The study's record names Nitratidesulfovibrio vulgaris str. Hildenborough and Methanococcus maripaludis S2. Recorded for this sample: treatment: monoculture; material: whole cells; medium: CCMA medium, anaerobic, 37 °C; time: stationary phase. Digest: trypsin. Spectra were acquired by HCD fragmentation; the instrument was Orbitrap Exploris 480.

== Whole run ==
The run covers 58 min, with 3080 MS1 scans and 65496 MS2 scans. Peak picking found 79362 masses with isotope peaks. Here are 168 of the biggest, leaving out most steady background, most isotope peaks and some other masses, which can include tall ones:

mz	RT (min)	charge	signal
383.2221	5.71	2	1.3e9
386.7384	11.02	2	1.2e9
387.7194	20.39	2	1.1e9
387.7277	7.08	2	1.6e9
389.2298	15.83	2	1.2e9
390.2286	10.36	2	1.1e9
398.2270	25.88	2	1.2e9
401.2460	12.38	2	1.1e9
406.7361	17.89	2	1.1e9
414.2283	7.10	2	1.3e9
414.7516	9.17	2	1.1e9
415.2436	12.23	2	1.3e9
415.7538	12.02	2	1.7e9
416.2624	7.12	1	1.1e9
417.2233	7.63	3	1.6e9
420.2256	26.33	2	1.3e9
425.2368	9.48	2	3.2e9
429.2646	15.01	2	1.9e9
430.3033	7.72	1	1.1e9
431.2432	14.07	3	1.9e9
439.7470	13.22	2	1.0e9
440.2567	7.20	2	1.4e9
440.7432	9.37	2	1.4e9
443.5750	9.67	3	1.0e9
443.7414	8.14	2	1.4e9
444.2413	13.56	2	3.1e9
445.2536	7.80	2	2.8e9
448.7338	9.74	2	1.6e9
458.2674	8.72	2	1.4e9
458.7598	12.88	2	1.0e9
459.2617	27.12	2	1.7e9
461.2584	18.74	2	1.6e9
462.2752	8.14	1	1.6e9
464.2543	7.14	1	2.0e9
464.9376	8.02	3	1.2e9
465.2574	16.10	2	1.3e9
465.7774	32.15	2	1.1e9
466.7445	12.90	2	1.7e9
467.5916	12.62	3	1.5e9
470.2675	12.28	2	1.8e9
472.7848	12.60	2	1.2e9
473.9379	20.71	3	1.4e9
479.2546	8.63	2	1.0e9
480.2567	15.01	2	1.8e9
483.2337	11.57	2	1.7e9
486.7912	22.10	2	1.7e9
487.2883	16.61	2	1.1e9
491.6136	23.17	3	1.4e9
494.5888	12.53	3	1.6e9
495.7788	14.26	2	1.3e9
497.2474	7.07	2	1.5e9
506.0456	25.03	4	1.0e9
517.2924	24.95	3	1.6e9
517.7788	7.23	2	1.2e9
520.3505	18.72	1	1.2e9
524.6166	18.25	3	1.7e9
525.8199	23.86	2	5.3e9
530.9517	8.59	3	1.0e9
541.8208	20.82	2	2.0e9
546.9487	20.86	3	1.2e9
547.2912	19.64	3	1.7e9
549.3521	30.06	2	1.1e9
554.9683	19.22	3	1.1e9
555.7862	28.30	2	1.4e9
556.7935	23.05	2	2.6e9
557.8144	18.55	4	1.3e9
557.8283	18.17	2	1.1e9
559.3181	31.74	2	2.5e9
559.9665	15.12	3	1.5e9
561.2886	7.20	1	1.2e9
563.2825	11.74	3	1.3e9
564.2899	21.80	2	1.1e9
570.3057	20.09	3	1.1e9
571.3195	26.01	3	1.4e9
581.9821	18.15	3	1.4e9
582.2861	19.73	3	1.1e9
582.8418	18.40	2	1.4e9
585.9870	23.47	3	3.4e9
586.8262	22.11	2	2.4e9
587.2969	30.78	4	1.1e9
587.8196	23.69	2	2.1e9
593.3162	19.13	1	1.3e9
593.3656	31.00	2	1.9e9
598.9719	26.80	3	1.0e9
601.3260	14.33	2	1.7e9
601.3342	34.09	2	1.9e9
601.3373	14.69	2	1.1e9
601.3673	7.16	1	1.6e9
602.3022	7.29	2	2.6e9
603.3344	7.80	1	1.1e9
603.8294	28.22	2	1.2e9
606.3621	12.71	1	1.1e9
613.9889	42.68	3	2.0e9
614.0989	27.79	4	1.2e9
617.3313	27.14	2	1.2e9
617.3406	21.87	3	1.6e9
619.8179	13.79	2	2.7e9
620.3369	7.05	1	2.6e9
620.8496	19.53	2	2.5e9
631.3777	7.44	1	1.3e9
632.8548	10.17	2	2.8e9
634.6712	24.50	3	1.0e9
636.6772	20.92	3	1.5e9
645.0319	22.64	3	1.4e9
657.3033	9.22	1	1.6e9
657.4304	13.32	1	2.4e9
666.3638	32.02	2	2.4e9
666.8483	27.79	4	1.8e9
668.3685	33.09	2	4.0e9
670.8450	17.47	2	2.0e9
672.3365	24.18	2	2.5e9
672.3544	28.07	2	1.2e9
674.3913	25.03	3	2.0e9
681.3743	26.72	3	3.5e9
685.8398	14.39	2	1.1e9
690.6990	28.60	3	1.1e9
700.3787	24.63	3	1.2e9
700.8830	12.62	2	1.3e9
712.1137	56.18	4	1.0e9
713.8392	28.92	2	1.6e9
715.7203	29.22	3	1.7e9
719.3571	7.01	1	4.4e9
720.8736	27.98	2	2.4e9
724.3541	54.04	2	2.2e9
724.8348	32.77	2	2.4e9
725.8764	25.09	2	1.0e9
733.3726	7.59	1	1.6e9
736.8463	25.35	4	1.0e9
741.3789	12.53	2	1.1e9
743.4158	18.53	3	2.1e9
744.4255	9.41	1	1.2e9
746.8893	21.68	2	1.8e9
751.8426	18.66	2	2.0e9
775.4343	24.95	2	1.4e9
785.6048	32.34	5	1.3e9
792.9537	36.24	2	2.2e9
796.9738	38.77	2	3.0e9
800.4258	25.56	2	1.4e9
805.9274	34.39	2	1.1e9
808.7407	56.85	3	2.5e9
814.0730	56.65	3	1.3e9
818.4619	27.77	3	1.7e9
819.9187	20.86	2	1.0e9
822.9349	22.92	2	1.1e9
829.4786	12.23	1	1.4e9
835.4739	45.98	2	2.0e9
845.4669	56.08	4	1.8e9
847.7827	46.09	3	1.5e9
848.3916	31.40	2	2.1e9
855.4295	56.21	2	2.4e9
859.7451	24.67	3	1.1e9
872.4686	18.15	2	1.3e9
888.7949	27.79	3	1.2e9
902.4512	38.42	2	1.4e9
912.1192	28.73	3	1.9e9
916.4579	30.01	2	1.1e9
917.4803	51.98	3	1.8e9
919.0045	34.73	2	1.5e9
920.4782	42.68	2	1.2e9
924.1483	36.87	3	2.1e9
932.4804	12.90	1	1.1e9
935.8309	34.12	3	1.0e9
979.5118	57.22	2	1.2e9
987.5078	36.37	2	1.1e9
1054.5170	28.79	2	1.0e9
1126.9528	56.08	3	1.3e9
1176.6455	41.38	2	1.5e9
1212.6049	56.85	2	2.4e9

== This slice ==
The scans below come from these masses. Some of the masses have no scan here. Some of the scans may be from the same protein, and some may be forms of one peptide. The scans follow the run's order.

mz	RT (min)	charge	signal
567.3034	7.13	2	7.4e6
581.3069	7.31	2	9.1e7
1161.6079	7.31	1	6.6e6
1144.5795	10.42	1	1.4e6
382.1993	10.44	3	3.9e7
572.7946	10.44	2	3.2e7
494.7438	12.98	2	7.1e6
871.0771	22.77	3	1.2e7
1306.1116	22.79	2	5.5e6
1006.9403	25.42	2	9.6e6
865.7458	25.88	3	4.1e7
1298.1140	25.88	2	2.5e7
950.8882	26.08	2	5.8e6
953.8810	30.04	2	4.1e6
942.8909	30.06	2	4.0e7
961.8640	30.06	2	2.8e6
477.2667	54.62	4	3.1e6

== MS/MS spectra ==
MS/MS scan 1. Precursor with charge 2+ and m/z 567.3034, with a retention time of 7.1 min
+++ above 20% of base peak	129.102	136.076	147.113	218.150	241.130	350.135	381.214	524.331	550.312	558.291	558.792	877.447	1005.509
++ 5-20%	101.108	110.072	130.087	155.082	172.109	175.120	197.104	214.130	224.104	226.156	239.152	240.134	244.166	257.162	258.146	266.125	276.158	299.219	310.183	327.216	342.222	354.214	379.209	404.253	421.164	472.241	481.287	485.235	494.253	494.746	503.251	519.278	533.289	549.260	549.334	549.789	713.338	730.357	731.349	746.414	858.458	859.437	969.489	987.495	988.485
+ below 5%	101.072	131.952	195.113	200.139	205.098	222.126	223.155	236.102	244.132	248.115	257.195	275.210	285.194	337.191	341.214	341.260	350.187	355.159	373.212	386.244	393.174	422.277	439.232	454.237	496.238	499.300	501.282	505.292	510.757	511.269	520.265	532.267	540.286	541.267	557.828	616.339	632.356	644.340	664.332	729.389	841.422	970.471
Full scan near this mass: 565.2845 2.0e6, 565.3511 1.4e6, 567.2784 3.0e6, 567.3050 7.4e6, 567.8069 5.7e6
Peptide matches:
1) KQMNIDKEK: confident
Protein: CBS domain-containing protein (MMP1016, Q6LYH5)
Fragment matches: 101.072 imm Q, 101.108 a1, 129.102 y1-H2O, 130.087 y1-NH3, 147.113 y1, 239.152 b2-H2O, 240.134 b2-NH3, 257.162 b2, 258.146 y2-H2O, 276.158 y2, 386.244 y3-H2O, 404.253 y3, 439.232 y7²⁺, 494.253 b8²⁺, 494.746 y8-NH3²⁺, 503.251 y8²⁺, 519.278 y4, 558.291 precursor-H2O²⁺, 558.792 precursor-NH3²⁺, 632.356 y5, 713.338 b6-NH3, 729.389 y6-NH3, 730.357 b6, 746.414 y6, 841.422 b7-NH3, 858.458 b7, 859.437 y7-H2O, 877.447 y7, 969.489 b8-H2O, 970.471 b8-NH3, 987.495 b8, 988.485 y8-NH3, 1005.509 y8

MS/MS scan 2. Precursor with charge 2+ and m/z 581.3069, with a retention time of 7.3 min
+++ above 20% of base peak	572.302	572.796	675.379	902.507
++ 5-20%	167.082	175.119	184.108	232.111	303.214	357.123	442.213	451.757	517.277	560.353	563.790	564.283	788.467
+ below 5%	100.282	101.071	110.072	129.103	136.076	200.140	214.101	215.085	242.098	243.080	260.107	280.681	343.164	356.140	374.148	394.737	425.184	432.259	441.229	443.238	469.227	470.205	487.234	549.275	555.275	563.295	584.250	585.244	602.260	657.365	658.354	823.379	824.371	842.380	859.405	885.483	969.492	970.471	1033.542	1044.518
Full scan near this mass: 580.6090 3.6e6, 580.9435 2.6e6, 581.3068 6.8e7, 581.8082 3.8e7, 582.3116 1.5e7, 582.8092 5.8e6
Peptide matches:
1) QMNIDKEKR: confident
Protein: CBS domain-containing protein (MMP1016, Q6LYH5)
Fragment matches: 101.071 a1, 175.119 y1, 232.111 a2, 242.098 b2-H2O, 243.080 b2-NH3, 260.107 b2, 280.681 y4²⁺, 303.214 y2, 343.164 internal-NID, 356.140 b3-H2O, 357.123 b3-NH3, 374.148 b3, 394.737 y6²⁺, 432.259 y3, 451.757 y7²⁺, 469.227 b4-H2O, 470.205 b4-NH3, 487.234 b4, 517.277 y8²⁺, 560.353 y4, 572.302 precursor-H2O²⁺, 572.796 precursor-NH3²⁺, 584.250 b5-H2O, 602.260 b5, 657.365 y5-H2O, 658.354 y5-NH3, 675.379 y5, 788.467 y6, 842.380 b7-NH3, 859.405 b7, 885.483 y7-NH3, 902.507 y7, 969.492 b8-H2O, 970.471 b8-NH3, 1033.542 y8

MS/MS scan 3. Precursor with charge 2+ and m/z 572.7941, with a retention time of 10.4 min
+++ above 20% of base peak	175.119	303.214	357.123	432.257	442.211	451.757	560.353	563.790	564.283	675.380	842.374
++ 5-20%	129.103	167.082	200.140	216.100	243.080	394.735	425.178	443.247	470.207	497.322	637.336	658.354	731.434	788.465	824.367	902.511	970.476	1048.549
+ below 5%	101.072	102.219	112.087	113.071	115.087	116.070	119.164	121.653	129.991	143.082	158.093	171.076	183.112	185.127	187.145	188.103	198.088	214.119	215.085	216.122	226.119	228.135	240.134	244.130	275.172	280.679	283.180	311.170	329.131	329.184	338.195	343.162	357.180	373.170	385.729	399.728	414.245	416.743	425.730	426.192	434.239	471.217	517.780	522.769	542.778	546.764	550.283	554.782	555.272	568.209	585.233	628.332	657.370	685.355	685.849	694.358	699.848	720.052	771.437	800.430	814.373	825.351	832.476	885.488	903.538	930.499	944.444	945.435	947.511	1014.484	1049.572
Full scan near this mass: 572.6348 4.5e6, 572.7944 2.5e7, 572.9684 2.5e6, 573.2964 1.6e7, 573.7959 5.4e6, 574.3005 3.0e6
Relative to scan 2, the neutral mass is about 17.03 Da lighter. The peaks in common include that scan's y3, y4, y4²⁺, y5, y6, y6²⁺, y7 and y7²⁺. Moved by the same mass: scan 2's b2 to 243.080, b3 to 357.123, b4 to 470.207, b5 to 585.233, b7 to 842.374.
Peptide matches:
1) (-17.03)-QMNIDKEKR: confident
Protein: CBS domain-containing protein (MMP1016, Q6LYH5)
Fragment matches: 101.072 imm Q, 112.087 imm R-NH3, 158.093 y1-NH3, 175.119 y1, 200.140 internal-NI-CO, 215.085 a2, 228.135 internal-NI, 243.080 b2, 244.130 internal-DK, 280.679 y4²⁺, 303.214 y2, 329.131 a3, 329.184 y5-H2O²⁺, 338.195 y5²⁺, 343.162 internal-NID, 357.123 b3, 373.170 internal-DKE, 385.729 y6-H2O²⁺, 394.735 y6²⁺, 414.245 y3-H2O, 432.257 y3, 442.211 a4, 443.247 y7-NH3²⁺, 451.757 y7²⁺, 470.207 b4, 560.353 y4, 563.790 precursor-H2O²⁺, 564.283 precursor-NH3²⁺, 568.209 b5-NH3, 585.233 b5, 657.370 y5-H2O, 658.354 y5-NH3, 675.380 y5, 771.437 y6-NH3, 788.465 y6, 814.373 a7, 824.367 b7-H2O, 825.351 b7-NH3, 842.374 b7, 885.488 y7-NH3, 902.511 y7, 970.476 b8
Likely also present: NTINPQTDTPHPPKR [z=3] - 216.100 b2, 497.322 y4, 731.434 y6, 832.476 y7, 947.511 y8, 1048.549 y9

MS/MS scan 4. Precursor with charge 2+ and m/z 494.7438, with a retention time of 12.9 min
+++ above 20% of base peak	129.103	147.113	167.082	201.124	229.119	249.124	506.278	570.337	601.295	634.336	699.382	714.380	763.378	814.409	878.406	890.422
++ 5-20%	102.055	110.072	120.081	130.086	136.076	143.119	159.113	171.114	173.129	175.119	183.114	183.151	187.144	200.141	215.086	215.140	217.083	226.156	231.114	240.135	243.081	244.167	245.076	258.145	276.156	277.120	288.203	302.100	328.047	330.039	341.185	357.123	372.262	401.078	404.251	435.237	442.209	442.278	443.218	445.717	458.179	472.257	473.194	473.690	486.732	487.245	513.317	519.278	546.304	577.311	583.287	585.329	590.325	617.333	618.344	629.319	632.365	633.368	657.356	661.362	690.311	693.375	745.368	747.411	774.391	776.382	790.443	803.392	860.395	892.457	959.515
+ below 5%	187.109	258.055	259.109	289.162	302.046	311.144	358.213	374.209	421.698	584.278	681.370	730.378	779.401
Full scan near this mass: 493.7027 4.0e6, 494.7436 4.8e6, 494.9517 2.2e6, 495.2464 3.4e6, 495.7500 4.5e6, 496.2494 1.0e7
Compared with scan 3, the neutral mass is about 156.10 Da lighter. Shared peaks include scan 3's b2 and b3. Shifted by that mass: that scan's y2 to 147.113 (y1 here), y3 to 276.156 (y2 here), y4 to 404.251 (y3 here), y5 to 519.278 (y4 here), y6 to 632.365 (y5 here).
Peptide matches:
1) (-17.03)-QMNIDKEK: probable
Protein: CBS domain-containing protein (MMP1016, Q6LYH5)
Fragment matches: 102.055 imm E, 129.103 y1-H2O, 130.086 y1-NH3, 147.113 y1, 215.086 a2, 243.081 b2, 258.145 y2-H2O, 276.156 y2, 357.123 b3, 404.251 y3, 519.278 y4, 632.365 y5

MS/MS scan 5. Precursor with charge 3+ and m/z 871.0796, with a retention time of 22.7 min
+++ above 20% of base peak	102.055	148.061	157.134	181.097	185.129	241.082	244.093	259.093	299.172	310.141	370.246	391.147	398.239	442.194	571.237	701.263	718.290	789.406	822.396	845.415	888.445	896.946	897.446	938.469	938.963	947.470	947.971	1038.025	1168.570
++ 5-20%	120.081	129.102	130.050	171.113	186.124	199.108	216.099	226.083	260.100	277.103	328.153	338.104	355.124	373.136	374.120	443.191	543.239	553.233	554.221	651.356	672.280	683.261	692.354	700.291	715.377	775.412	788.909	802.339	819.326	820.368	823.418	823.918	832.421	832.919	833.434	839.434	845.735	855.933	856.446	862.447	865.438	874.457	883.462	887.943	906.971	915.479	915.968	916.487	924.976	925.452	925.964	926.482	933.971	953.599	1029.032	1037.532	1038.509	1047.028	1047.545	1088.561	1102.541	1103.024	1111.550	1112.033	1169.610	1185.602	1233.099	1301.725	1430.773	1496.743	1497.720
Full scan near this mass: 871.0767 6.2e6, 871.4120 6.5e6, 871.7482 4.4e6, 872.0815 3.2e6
Peptide matches:
1) ALNVGKKEIM(+15.99)AEEFSETPTENEE: confident
Protein: CBS domain-containing protein (MMP1016, Q6LYH5)
Fragment matches: 102.055 imm E, 120.081 imm F, 130.050 y1-H2O, 148.061 y1, 157.134 a2, 171.113 internal-TP-CO, 181.097 internal-TP-H2O, 185.129 b2, 186.124 internal-GK, 199.108 internal-TP, 216.099 internal-EN-CO, 226.083 internal-EN-H2O, 244.093 internal-EN, 259.093 y2-H2O, 277.103 y2, 299.172 b3, 310.141 internal-ETP-H2O, 328.153 internal-ETP, 370.246 a4, 373.136 y3-H2O, 374.120 y3-NH3, 391.147 y3, 398.239 b4, 442.194 internal-PTEN, 571.237 internal-PTENE, 701.263 y6-NH3, 715.377 b13²⁺, 718.290 y6, 788.909 b14²⁺, 789.406 b14²⁺ 13C, 823.418 b15-H2O²⁺, 823.918 b15-NH3²⁺, 832.421 b15²⁺, 832.919 b15²⁺ 13C, 887.943 b16-H2O²⁺, 888.445 b16-H2O²⁺ 13C, 896.946 b16²⁺, 897.446 b16²⁺ 13C, 938.469 b17-H2O²⁺, 938.963 b17-NH3²⁺, 947.470 b17²⁺

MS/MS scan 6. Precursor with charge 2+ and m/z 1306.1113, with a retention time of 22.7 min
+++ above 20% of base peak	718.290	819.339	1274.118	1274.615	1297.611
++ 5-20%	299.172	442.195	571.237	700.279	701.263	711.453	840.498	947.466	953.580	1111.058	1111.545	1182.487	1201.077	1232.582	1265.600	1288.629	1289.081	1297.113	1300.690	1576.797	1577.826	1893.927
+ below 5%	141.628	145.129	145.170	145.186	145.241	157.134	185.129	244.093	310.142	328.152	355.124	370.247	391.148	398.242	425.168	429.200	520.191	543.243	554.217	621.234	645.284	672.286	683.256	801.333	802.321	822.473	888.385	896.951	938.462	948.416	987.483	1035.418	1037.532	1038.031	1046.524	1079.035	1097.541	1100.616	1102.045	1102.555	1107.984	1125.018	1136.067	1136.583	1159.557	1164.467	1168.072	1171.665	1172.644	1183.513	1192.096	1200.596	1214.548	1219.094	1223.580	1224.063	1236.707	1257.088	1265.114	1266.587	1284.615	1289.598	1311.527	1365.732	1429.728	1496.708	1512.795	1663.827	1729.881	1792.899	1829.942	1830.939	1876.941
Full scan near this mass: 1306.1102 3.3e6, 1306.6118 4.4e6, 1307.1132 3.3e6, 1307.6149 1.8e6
Same neutral mass as scan 5, in a different charge state and at about the same time. Recurring here: scan 5's b2, b3, b4, b16²⁺, b17²⁺, y3 and y6.
Peptide matches:
1) ALNVGKKEIM(+15.99)AEEFSETPTENEE: confident
Protein: CBS domain-containing protein (MMP1016, Q6LYH5)
Fragment matches: 157.134 a2, 185.129 b2, 244.093 internal-EN, 299.172 b3, 310.142 internal-ETP-H2O, 328.152 internal-ETP, 370.247 a4, 391.148 y3, 398.242 b4, 429.200 internal-ETPT, 442.195 internal-PTEN, 520.191 y4, 571.237 internal-PTENE, 621.234 y5, 700.279 y6-H2O, 701.263 y6-NH3, 711.453 b7, 718.290 y6, 801.333 y7-H2O, 802.321 y7-NH3, 819.339 y7, 822.473 b8-H2O, 840.498 b8, 896.951 b16²⁺, 938.462 b17-H2O²⁺, 947.466 b17²⁺, 953.580 b9, 987.483 b18-NH3²⁺, 1035.418 y9, 1046.524 b19²⁺, 1100.616 b10, 1102.045 b20-H2O²⁺, 1102.555 b20-H2O²⁺ 13C, 1111.058 b20²⁺, 1159.557 b21-NH3²⁺, 1164.467 y10-H2O, 1168.072 b21²⁺, 1171.665 b11, 1182.487 y10, 1223.580 b22-H2O²⁺, 1224.063 b22-NH3²⁺, 1232.582 b22²⁺, 1274.118 precursor-CH4SO²⁺, 1274.615 precursor-CH4SO²⁺ 13C, 1297.113 precursor-H2O²⁺, 1297.611 precursor-NH3²⁺, 1300.690 b12, 1311.527 y11, 1429.728 b13, 1576.797 b14, 1663.827 b15, 1792.899 b16, 1829.942 b17-CH4SO, 1830.939 b17-CH4SO 13C, 1893.927 b17

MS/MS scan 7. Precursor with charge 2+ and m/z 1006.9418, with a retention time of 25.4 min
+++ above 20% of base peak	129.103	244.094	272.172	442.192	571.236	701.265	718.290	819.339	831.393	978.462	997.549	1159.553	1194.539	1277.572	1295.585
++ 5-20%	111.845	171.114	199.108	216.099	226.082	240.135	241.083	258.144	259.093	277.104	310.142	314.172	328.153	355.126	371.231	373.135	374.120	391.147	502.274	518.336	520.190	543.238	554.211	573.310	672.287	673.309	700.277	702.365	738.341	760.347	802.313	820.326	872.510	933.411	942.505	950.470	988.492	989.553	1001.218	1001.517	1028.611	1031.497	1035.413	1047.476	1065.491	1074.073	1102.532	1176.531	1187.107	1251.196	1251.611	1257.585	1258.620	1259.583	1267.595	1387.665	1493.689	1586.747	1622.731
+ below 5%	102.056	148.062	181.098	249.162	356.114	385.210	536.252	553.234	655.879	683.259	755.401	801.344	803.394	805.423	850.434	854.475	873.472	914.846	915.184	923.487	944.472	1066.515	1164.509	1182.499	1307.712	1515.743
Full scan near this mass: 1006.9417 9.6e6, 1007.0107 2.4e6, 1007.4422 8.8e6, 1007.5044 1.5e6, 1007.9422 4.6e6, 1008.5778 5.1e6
Compared with scan 6, this peptide measures about 598.34 Da lighter. Recurring here: that scan's y3, y4, y6, y7 and y9. Shifted by that mass: that scan's b10 to 502.274 (b4 here), b13 to 831.393 (b7 here), b14 to 978.462 (b8 here), b15 to 1065.491 (b9 here), b16 to 1194.539 (b10 here).
Peptide matches:
1) KEIMAEEFSETPTENEE: confident
Protein: CBS domain-containing protein (MMP1016, Q6LYH5)
Fragment matches: 102.056 imm E, 148.062 y1, 171.114 internal-TP-CO, 181.098 internal-TP-H2O, 199.108 internal-TP, 216.099 internal-EN-CO, 226.082 internal-EN-H2O, 240.135 b2-H2O, 244.094 internal-EN, 258.144 b2, 259.093 y2-H2O, 277.104 y2, 310.142 internal-ETP-H2O, 328.153 internal-ETP, 371.231 b3, 373.135 y3-H2O, 374.120 y3-NH3, 391.147 y3, 442.192 internal-PTEN, 502.274 b4, 520.190 y4, 571.236 internal-PTENE, 573.310 b5, 700.277 y6-H2O, 701.265 y6-NH3, 718.290 y6, 738.341 b13-H2O²⁺, 802.313 y7-NH3, 803.394 a7, 819.339 y7, 831.393 b7, 933.411 b16²⁺, 950.470 a8, 978.462 b8, 1035.413 y9, 1047.476 b9-H2O, 1065.491 b9, 1176.531 b10-H2O, 1194.539 b10, 1267.595 a11, 1277.572 b11-H2O, 1295.585 b11, 1493.689 b13, 1622.731 b14

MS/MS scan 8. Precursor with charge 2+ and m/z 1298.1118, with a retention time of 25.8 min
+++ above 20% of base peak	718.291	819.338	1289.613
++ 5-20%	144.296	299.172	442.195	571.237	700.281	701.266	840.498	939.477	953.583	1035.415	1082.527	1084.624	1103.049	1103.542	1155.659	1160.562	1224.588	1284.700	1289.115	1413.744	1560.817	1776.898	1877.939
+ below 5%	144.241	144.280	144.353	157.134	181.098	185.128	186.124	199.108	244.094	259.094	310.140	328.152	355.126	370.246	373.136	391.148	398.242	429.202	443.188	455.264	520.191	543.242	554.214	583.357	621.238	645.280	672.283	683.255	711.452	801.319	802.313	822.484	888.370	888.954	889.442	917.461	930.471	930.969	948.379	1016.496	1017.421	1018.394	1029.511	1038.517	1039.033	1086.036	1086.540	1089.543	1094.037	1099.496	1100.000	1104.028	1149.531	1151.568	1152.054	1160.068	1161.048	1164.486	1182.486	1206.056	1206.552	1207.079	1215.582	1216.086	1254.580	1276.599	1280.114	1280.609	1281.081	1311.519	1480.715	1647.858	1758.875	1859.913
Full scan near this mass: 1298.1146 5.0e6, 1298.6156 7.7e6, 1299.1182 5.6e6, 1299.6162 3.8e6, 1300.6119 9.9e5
Against scan 6, this peptide measures about 16.00 Da lighter. Recurring here: that scan's y3, y4, y5, y6, y7, y9, y10 and y11. Shifted by that mass: scan 6's b10 to 1084.624, b11 to 1155.659, b12 to 1284.700, b13 to 1413.744, b14 to 1560.817.
Peptide matches:
1) ALNVGKKEIMAEEFSETPTENEE: confident
Protein: CBS domain-containing protein (MMP1016, Q6LYH5)
Fragment matches: 157.134 a2, 181.098 internal-TP-H2O, 185.128 b2, 186.124 internal-GK, 199.108 internal-TP, 244.094 internal-EN, 259.094 y2-H2O, 299.172 b3, 310.140 internal-ETP-H2O, 328.152 internal-ETP, 370.246 a4, 373.136 y3-H2O, 391.148 y3, 398.242 b4, 429.202 internal-ETPT, 442.195 internal-PTEN, 455.264 b5, 520.191 y4, 571.237 internal-PTENE, 583.357 b6, 621.238 y5, 700.281 y6-H2O, 701.266 y6-NH3, 711.452 b7, 718.291 y6, 802.313 y7-NH3, 819.338 y7, 822.484 b8-H2O, 840.498 b8, 888.954 b16²⁺, 930.471 b17-H2O²⁺, 930.969 b17-NH3²⁺, 939.477 b17²⁺, 948.379 y8, 953.583 b9, 1018.394 y9-NH3, 1029.511 b19-H2O²⁺, 1035.415 y9, 1038.517 b19²⁺, 1084.624 b10, 1094.037 b20-H2O²⁺, 1099.496 y19²⁺, 1100.000 y19²⁺ 13C, 1103.049 b20²⁺, 1103.542 b20²⁺ 13C, 1155.659 b11, 1160.068 b21²⁺, 1160.562 b21²⁺ 13C, 1164.486 y10-H2O, 1182.486 y10, 1206.056 y21²⁺, 1206.552 y21²⁺ 13C, 1215.582 b22-H2O²⁺, 1216.086 b22-NH3²⁺, 1224.588 b22²⁺, 1284.700 b12, 1289.115 precursor-H2O²⁺, 1289.613 precursor-NH3²⁺, 1311.519 y11, 1413.744 b13, 1560.817 b14, 1647.858 b15, 1758.875 b16-H2O, 1776.898 b16, 1859.913 b17-H2O, 1877.939 b17

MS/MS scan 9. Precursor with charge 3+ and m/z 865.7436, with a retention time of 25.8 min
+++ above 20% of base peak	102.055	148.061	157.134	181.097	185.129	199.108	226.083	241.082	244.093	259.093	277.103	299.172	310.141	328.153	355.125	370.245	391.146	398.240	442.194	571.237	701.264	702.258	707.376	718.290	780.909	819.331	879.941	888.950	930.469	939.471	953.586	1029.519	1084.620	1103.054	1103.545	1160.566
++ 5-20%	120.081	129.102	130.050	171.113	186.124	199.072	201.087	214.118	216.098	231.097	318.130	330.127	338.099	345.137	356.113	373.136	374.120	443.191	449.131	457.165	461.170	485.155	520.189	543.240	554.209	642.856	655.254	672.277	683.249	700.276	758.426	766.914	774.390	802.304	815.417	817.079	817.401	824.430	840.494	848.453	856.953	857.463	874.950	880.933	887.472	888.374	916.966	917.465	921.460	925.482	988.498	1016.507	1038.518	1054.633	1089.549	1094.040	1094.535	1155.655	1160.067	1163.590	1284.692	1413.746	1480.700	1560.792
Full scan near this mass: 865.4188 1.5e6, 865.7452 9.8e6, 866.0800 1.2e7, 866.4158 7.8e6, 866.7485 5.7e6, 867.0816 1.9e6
Same neutral mass as scan 8, at another charge and at about the same time. Shared peaks include scan 8's b17²⁺, b19²⁺, b20²⁺, b21²⁺, y3, y4, y6 and y7.
Peptide matches:
1) ALNVGKKEIMAEEFSETPTENEE: confident
Protein: CBS domain-containing protein (MMP1016, Q6LYH5)
Fragment matches: 102.055 imm E, 120.081 imm F, 130.050 y1-H2O, 148.061 y1, 157.134 a2, 171.113 internal-TP-CO, 181.097 internal-TP-H2O, 185.129 b2, 186.124 internal-GK, 199.108 internal-TP, 201.087 internal-AE, 214.118 internal-NV, 216.098 internal-EN-CO, 226.083 internal-EN-H2O, 231.097 internal-ET, 244.093 internal-EN, 259.093 y2-H2O, 277.103 y2, 299.172 b3, 310.141 internal-ETP-H2O, 318.130 internal-SET, 328.153 internal-ETP, 370.245 a4, 373.136 y3-H2O, 374.120 y3-NH3, 391.146 y3, 398.240 b4, 442.194 internal-PTEN, 461.170 internal-MAEE, 520.189 y4, 571.237 internal-PTENE, 642.856 b12²⁺, 700.276 y6-H2O, 701.264 y6-NH3, 707.376 b13²⁺, 718.290 y6, 780.909 b14²⁺, 802.304 y7-NH3, 815.417 b15-H2O²⁺, 819.331 y7, 824.430 b15²⁺, 840.494 b8, 879.941 b16-H2O²⁺, 888.950 b16²⁺, 930.469 b17-H2O²⁺, 939.471 b17²⁺, 953.586 b9, 1029.519 b19-H2O²⁺, 1038.518 b19²⁺, 1084.620 b10, 1094.040 b20-H2O²⁺, 1094.535 b20-NH3²⁺, 1103.054 b20²⁺, 1155.655 b11, 1160.067 b21²⁺, 1160.566 b21²⁺ 13C, 1284.692 b12, 1413.746 b13

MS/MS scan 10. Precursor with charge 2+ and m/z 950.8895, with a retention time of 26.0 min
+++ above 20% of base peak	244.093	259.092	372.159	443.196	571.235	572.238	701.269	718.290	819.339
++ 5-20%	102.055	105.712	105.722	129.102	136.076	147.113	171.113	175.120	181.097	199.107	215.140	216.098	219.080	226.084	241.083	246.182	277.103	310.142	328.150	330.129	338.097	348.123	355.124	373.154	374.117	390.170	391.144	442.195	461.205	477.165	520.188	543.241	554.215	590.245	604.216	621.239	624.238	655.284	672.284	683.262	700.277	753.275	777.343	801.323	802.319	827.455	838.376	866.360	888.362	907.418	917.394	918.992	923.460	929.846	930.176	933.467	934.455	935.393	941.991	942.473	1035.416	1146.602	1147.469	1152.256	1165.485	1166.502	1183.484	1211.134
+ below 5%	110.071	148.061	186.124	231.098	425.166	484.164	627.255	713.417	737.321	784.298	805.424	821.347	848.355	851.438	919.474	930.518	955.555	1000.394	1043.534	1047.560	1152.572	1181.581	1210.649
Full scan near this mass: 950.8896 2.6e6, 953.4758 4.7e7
Compared with scan 6, this peptide measures about 710.44 Da lighter. Recurring here: scan 6's y3, y4, y5, y6, y7 and y9. Shifted by that mass: that scan's b10 to 390.170 (b3 here), b12 to 590.245 (b5 here), b14 to 866.360 (b7 here), b17 to 1183.484 (b10 here).
Peptide matches:
1) EIM(+15.99)AEEFSETPTENEE: confident
Protein: CBS domain-containing protein (MMP1016, Q6LYH5)
Fragment matches: 102.055 a1, 148.061 y1, 171.113 internal-TP-CO, 181.097 internal-TP-H2O, 199.107 internal-TP, 215.140 a2, 216.098 internal-EN-CO, 219.080 internal-M(+15.99)A, 226.084 internal-EN-H2O, 231.098 internal-ET, 244.093 internal-EN, 259.092 y2-H2O, 277.103 y2, 310.142 internal-ETP-H2O, 328.150 internal-ETP, 330.129 internal-AEE, 348.123 internal-M(+15.99)AE, 372.159 b3-H2O, 374.117 y3-NH3, 390.170 b3, 391.144 y3, 442.195 internal-PTEN, 443.196 b4-H2O, 461.205 b4, 477.165 internal-M(+15.99)AEE, 520.188 y4, 571.235 internal-PTENE, 572.238 b5-H2O, 590.245 b5, 604.216 y5-NH3, 621.239 y5, 700.277 y6-H2O, 718.290 y6, 801.323 y7-H2O, 802.319 y7-NH3, 819.339 y7, 848.355 b7-H2O, 866.360 b7, 935.393 b8-H2O, 1035.416 y9, 1165.485 b10-H2O, 1183.484 b10

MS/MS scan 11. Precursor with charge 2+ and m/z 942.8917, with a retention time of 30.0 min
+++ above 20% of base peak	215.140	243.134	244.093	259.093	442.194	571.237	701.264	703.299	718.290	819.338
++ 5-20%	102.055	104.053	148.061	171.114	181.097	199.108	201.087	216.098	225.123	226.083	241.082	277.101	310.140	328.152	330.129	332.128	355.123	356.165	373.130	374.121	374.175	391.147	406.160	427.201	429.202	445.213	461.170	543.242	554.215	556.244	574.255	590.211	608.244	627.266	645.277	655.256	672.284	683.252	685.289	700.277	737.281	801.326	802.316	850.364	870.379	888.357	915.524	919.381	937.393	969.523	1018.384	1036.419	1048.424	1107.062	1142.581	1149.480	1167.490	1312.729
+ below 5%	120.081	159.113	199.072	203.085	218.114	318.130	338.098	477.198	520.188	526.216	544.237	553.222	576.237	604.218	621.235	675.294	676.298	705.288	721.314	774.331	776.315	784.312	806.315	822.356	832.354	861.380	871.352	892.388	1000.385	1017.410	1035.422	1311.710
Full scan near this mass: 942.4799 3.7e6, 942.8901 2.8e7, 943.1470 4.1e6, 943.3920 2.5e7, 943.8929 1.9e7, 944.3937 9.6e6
Against scan 10, the neutral mass is about 16.00 Da lighter. The peaks in common include scan 10's y1, y2, y3, y4, y5, y6, y7 and y9. Shifted by that mass: scan 10's b3 to 374.175, b4 to 445.213, b5 to 574.255, b7 to 850.364, b10 to 1167.490.
Peptide matches:
1) EIMAEEFSETPTENEE: confident
Protein: CBS domain-containing protein (MMP1016, Q6LYH5)
Fragment matches: 102.055 a1, 104.053 imm M, 120.081 imm F, 148.061 y1, 171.114 internal-TP-CO, 181.097 internal-TP-H2O, 199.108 internal-TP, 201.087 internal-AE, 203.085 internal-MA, 215.140 a2, 216.098 internal-EN-CO, 225.123 b2-H2O, 226.083 internal-EN-H2O, 243.134 b2, 244.093 internal-EN, 259.093 y2-H2O, 277.101 y2, 310.140 internal-ETP-H2O, 318.130 internal-SET, 328.152 internal-ETP, 330.129 internal-AEE, 332.128 internal-MAE, 356.165 b3-H2O, 374.121 y3-NH3, 374.175 b3, 391.147 y3, 406.160 internal-EEF, 427.201 b4-H2O, 442.194 internal-PTEN, 445.213 b4, 461.170 internal-MAEE, 477.198 internal-AEEF, 520.188 y4, 556.244 b5-H2O, 571.237 internal-PTENE, 574.255 b5, 621.235 y5, 685.289 b6-H2O, 700.277 y6-H2O, 701.264 y6-NH3, 703.299 b6, 718.290 y6, 801.326 y7-H2O, 802.316 y7-NH3, 819.338 y7, 832.354 b7-H2O, 850.364 b7, 919.381 b8-H2O, 937.393 b8, 1017.410 y9-H2O, 1018.384 y9-NH3, 1035.422 y9, 1048.424 b9-H2O, 1149.480 b10-H2O, 1167.490 b10

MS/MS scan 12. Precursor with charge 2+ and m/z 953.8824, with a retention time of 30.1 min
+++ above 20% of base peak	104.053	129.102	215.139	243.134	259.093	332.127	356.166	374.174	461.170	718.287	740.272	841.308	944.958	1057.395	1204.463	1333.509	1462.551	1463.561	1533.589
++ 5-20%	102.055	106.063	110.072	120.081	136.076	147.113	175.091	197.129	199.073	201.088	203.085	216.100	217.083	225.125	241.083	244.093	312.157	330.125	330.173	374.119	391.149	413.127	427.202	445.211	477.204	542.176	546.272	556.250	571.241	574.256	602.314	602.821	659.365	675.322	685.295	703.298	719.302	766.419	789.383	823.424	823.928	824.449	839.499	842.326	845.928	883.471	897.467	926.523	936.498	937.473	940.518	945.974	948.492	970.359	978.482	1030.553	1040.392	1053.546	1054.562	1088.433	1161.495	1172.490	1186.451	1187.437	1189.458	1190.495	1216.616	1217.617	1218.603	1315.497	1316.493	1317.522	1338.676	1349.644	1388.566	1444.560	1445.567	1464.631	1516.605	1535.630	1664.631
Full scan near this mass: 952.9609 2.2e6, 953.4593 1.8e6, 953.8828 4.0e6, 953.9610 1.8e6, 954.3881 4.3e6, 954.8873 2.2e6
Compared with scan 11, the neutral mass is about 21.98 Da heavier. Recurring here: scan 11's b2, b3, b4, b5, b6 and y3. Shifted by that mass: scan 11's y4 to 542.176, y6 to 740.272, y9 to 1057.395.
Peptide matches:
1) EIMAEEFSETPTENEE with a sodium ion in place of a proton (+21.982 Da); the site is not settled: probable
Protein: CBS domain-containing protein (MMP1016, Q6LYH5)
Fragment matches: 102.055 a1, 104.053 imm M, 120.081 imm F, 175.091 internal-MA-CO, 199.073 internal-SE-H2O, 201.088 internal-AE, 203.085 internal-MA, 215.139 a2, 216.100 internal-NE-CO, 217.083 internal-SE, 225.125 b2-H2O, 243.134 b2, 244.093 internal-NE, 259.093 y2-H2O, 332.127 internal-MAE, 356.166 b3-H2O, 374.119 y3-NH3, 374.174 b3, 391.149 y3, 427.202 b4-H2O, 445.211 b4, 461.170 internal-MAEE, 542.176 y4, 556.250 b5-H2O, 574.256 b5, 685.295 b6-H2O, 703.298 b6, 740.272 y6, 970.359 y8, 1057.395 y9, 1186.451 y10-H2O, 1187.437 y10-NH3, 1204.463 y10, 1315.497 y11-H2O, 1316.493 y11-NH3, 1333.509 y11, 1462.551 y12, 1463.561 y12 13C, 1516.605 b13, 1533.589 y13, 1664.631 y14

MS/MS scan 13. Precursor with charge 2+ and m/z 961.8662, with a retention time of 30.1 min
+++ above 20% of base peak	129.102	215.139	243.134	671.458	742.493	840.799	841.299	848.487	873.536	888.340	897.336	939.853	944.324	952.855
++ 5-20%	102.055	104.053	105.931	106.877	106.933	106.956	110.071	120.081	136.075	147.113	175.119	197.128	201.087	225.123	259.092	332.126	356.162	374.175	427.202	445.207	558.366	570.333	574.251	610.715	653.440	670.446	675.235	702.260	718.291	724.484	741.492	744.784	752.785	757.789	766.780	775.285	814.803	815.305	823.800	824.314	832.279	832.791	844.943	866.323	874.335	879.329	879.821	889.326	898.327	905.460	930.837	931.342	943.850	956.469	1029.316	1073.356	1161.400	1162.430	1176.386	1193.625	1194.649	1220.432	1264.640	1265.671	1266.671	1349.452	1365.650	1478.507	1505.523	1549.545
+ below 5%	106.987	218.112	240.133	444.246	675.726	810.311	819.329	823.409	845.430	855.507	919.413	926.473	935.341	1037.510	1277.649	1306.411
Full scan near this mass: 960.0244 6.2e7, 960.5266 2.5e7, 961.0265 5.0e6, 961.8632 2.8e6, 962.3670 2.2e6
Relative to scan 11, the neutral mass is about 37.95 Da heavier. Recurring here: scan 11's b2, b3, b4, b5, y6 and y7. Shifted by that mass: scan 11's y9 to 1073.356.
Peptide matches:
1) EIMAEEFSETPTENEE and a calcium ion in place of two protons (+37.947 Da), position not fixed by the fragments: probable
Protein: CBS domain-containing protein (MMP1016, Q6LYH5)
Fragment matches: 102.055 a1, 104.053 imm M, 120.081 imm F, 215.139 a2, 225.123 b2-H2O, 243.134 b2, 259.092 y2-H2O, 332.126 internal-MAE, 356.162 b3-H2O, 374.175 b3, 427.202 b4-H2O, 445.207 b4, 574.251 b5, 718.291 y6, 819.329 y7, 952.855 precursor-H2O²⁺, 1073.356 y9, 1220.432 y10, 1349.452 y11, 1478.507 y12, 1549.545 y13

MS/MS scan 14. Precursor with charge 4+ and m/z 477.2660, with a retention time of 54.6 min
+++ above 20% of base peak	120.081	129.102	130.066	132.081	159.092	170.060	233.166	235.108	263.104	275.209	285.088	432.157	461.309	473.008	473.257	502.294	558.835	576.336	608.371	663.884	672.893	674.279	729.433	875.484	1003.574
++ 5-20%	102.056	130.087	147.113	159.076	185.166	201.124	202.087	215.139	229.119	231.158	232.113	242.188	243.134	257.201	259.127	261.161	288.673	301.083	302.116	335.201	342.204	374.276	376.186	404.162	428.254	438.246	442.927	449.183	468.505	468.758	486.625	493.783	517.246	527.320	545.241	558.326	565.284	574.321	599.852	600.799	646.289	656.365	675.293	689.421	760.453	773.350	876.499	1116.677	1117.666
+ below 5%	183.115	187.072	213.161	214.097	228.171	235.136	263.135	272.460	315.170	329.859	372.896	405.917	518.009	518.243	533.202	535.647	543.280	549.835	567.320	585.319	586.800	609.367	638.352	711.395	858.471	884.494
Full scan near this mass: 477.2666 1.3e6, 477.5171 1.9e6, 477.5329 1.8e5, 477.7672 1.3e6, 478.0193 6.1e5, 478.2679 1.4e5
Peptide matches:
1) WDFIEVLKDALDSVKK: confident
Protein: CBS domain-containing protein (MMP1016, Q6LYH5)
Fragment matches: 102.056 imm E, 120.081 imm F, 129.102 y1-H2O, 130.087 y1-NH3, 147.113 y1, 159.076 internal-DA-CO, 159.092 imm W, 185.166 internal-VL-CO, 187.072 internal-DA, 201.124 internal-EV-CO, 213.161 internal-VL, 215.139 internal-IE-CO, 228.171 internal-VK, 229.119 internal-EV, 231.158 y4²⁺, 233.166 internal-FI-CO, 235.108 internal-DF-CO, 242.188 internal-LK, 243.134 internal-IE, 261.161 internal-FI, 263.104 internal-DF, 275.209 y2, 288.673 y5²⁺, 302.116 b2, 335.201 y9³⁺, 342.204 internal-IEV, 372.896 y10³⁺, 374.276 y3, 376.186 internal-DFI, 405.917 y11³⁺, 428.254 internal-LKDA, 438.246 y8²⁺, 449.183 b3, 461.309 y4, 473.008 precursor-NH3⁴⁺, 473.257 precursor-NH3⁴⁺ 13C, 486.625 y13³⁺, 493.783 y9-NH3²⁺, 502.294 y9²⁺, 535.647 y14³⁺, 549.835 y10-H2O²⁺, 558.326 y5-H2O, 558.835 y10²⁺, 565.284 b9-NH3²⁺, 576.336 y5, 599.852 y11-NH3²⁺, 600.799 b10-NH3²⁺, 608.371 y11²⁺, 663.884 y12-H2O²⁺, 672.893 y12²⁺, 689.421 y6, 729.433 y13²⁺, 760.453 y7, 875.484 y8, 1003.574 y9, 1116.677 y10

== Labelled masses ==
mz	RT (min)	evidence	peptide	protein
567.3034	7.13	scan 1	KQMNIDKEK	CBS domain-containing protein (Q6LYH5)
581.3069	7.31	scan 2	QMNIDKEKR	CBS domain-containing protein (Q6LYH5)
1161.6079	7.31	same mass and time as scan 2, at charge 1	QMNIDKEKR	CBS domain-containing protein (Q6LYH5)
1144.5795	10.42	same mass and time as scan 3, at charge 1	(-17.03)-QMNIDKEKR	CBS domain-containing protein (Q6LYH5)
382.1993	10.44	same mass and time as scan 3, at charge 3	(-17.03)-QMNIDKEKR	CBS domain-containing protein (Q6LYH5)
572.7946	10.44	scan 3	(-17.03)-QMNIDKEKR	CBS domain-containing protein (Q6LYH5)
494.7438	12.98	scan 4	(-17.03)-QMNIDKEK	CBS domain-containing protein (Q6LYH5)
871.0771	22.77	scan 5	ALNVGKKEIM(+15.99)AEEFSETPTENEE	CBS domain-containing protein (Q6LYH5)
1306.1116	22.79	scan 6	ALNVGKKEIM(+15.99)AEEFSETPTENEE	CBS domain-containing protein (Q6LYH5)
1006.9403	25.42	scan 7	KEIMAEEFSETPTENEE	CBS domain-containing protein (Q6LYH5)
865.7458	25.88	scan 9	ALNVGKKEIMAEEFSETPTENEE	CBS domain-containing protein (Q6LYH5)
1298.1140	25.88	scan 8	ALNVGKKEIMAEEFSETPTENEE	CBS domain-containing protein (Q6LYH5)
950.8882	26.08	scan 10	EIM(+15.99)AEEFSETPTENEE	CBS domain-containing protein (Q6LYH5)
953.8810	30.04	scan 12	EIMAEEFSETPTENEE, carrying a sodium ion in place of a proton (+21.982 Da) at an undetermined site	CBS domain-containing protein (Q6LYH5)
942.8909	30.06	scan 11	EIMAEEFSETPTENEE	CBS domain-containing protein (Q6LYH5)
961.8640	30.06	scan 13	EIMAEEFSETPTENEE plus a calcium ion in place of two protons (+37.947 Da), site not determined	CBS domain-containing protein (Q6LYH5)
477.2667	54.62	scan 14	WDFIEVLKDALDSVKK	CBS domain-containing protein (Q6LYH5)

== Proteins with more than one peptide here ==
- Scans 1, 2, 3, 4, 5, 6, 7, 8, 9, 10, 11, 12, 13 and 14: 7 peptides of CBS domain-containing protein (MMP1016, Q6LYH5). These scans cover residues 363-387 and 391-413 of its 413 residues.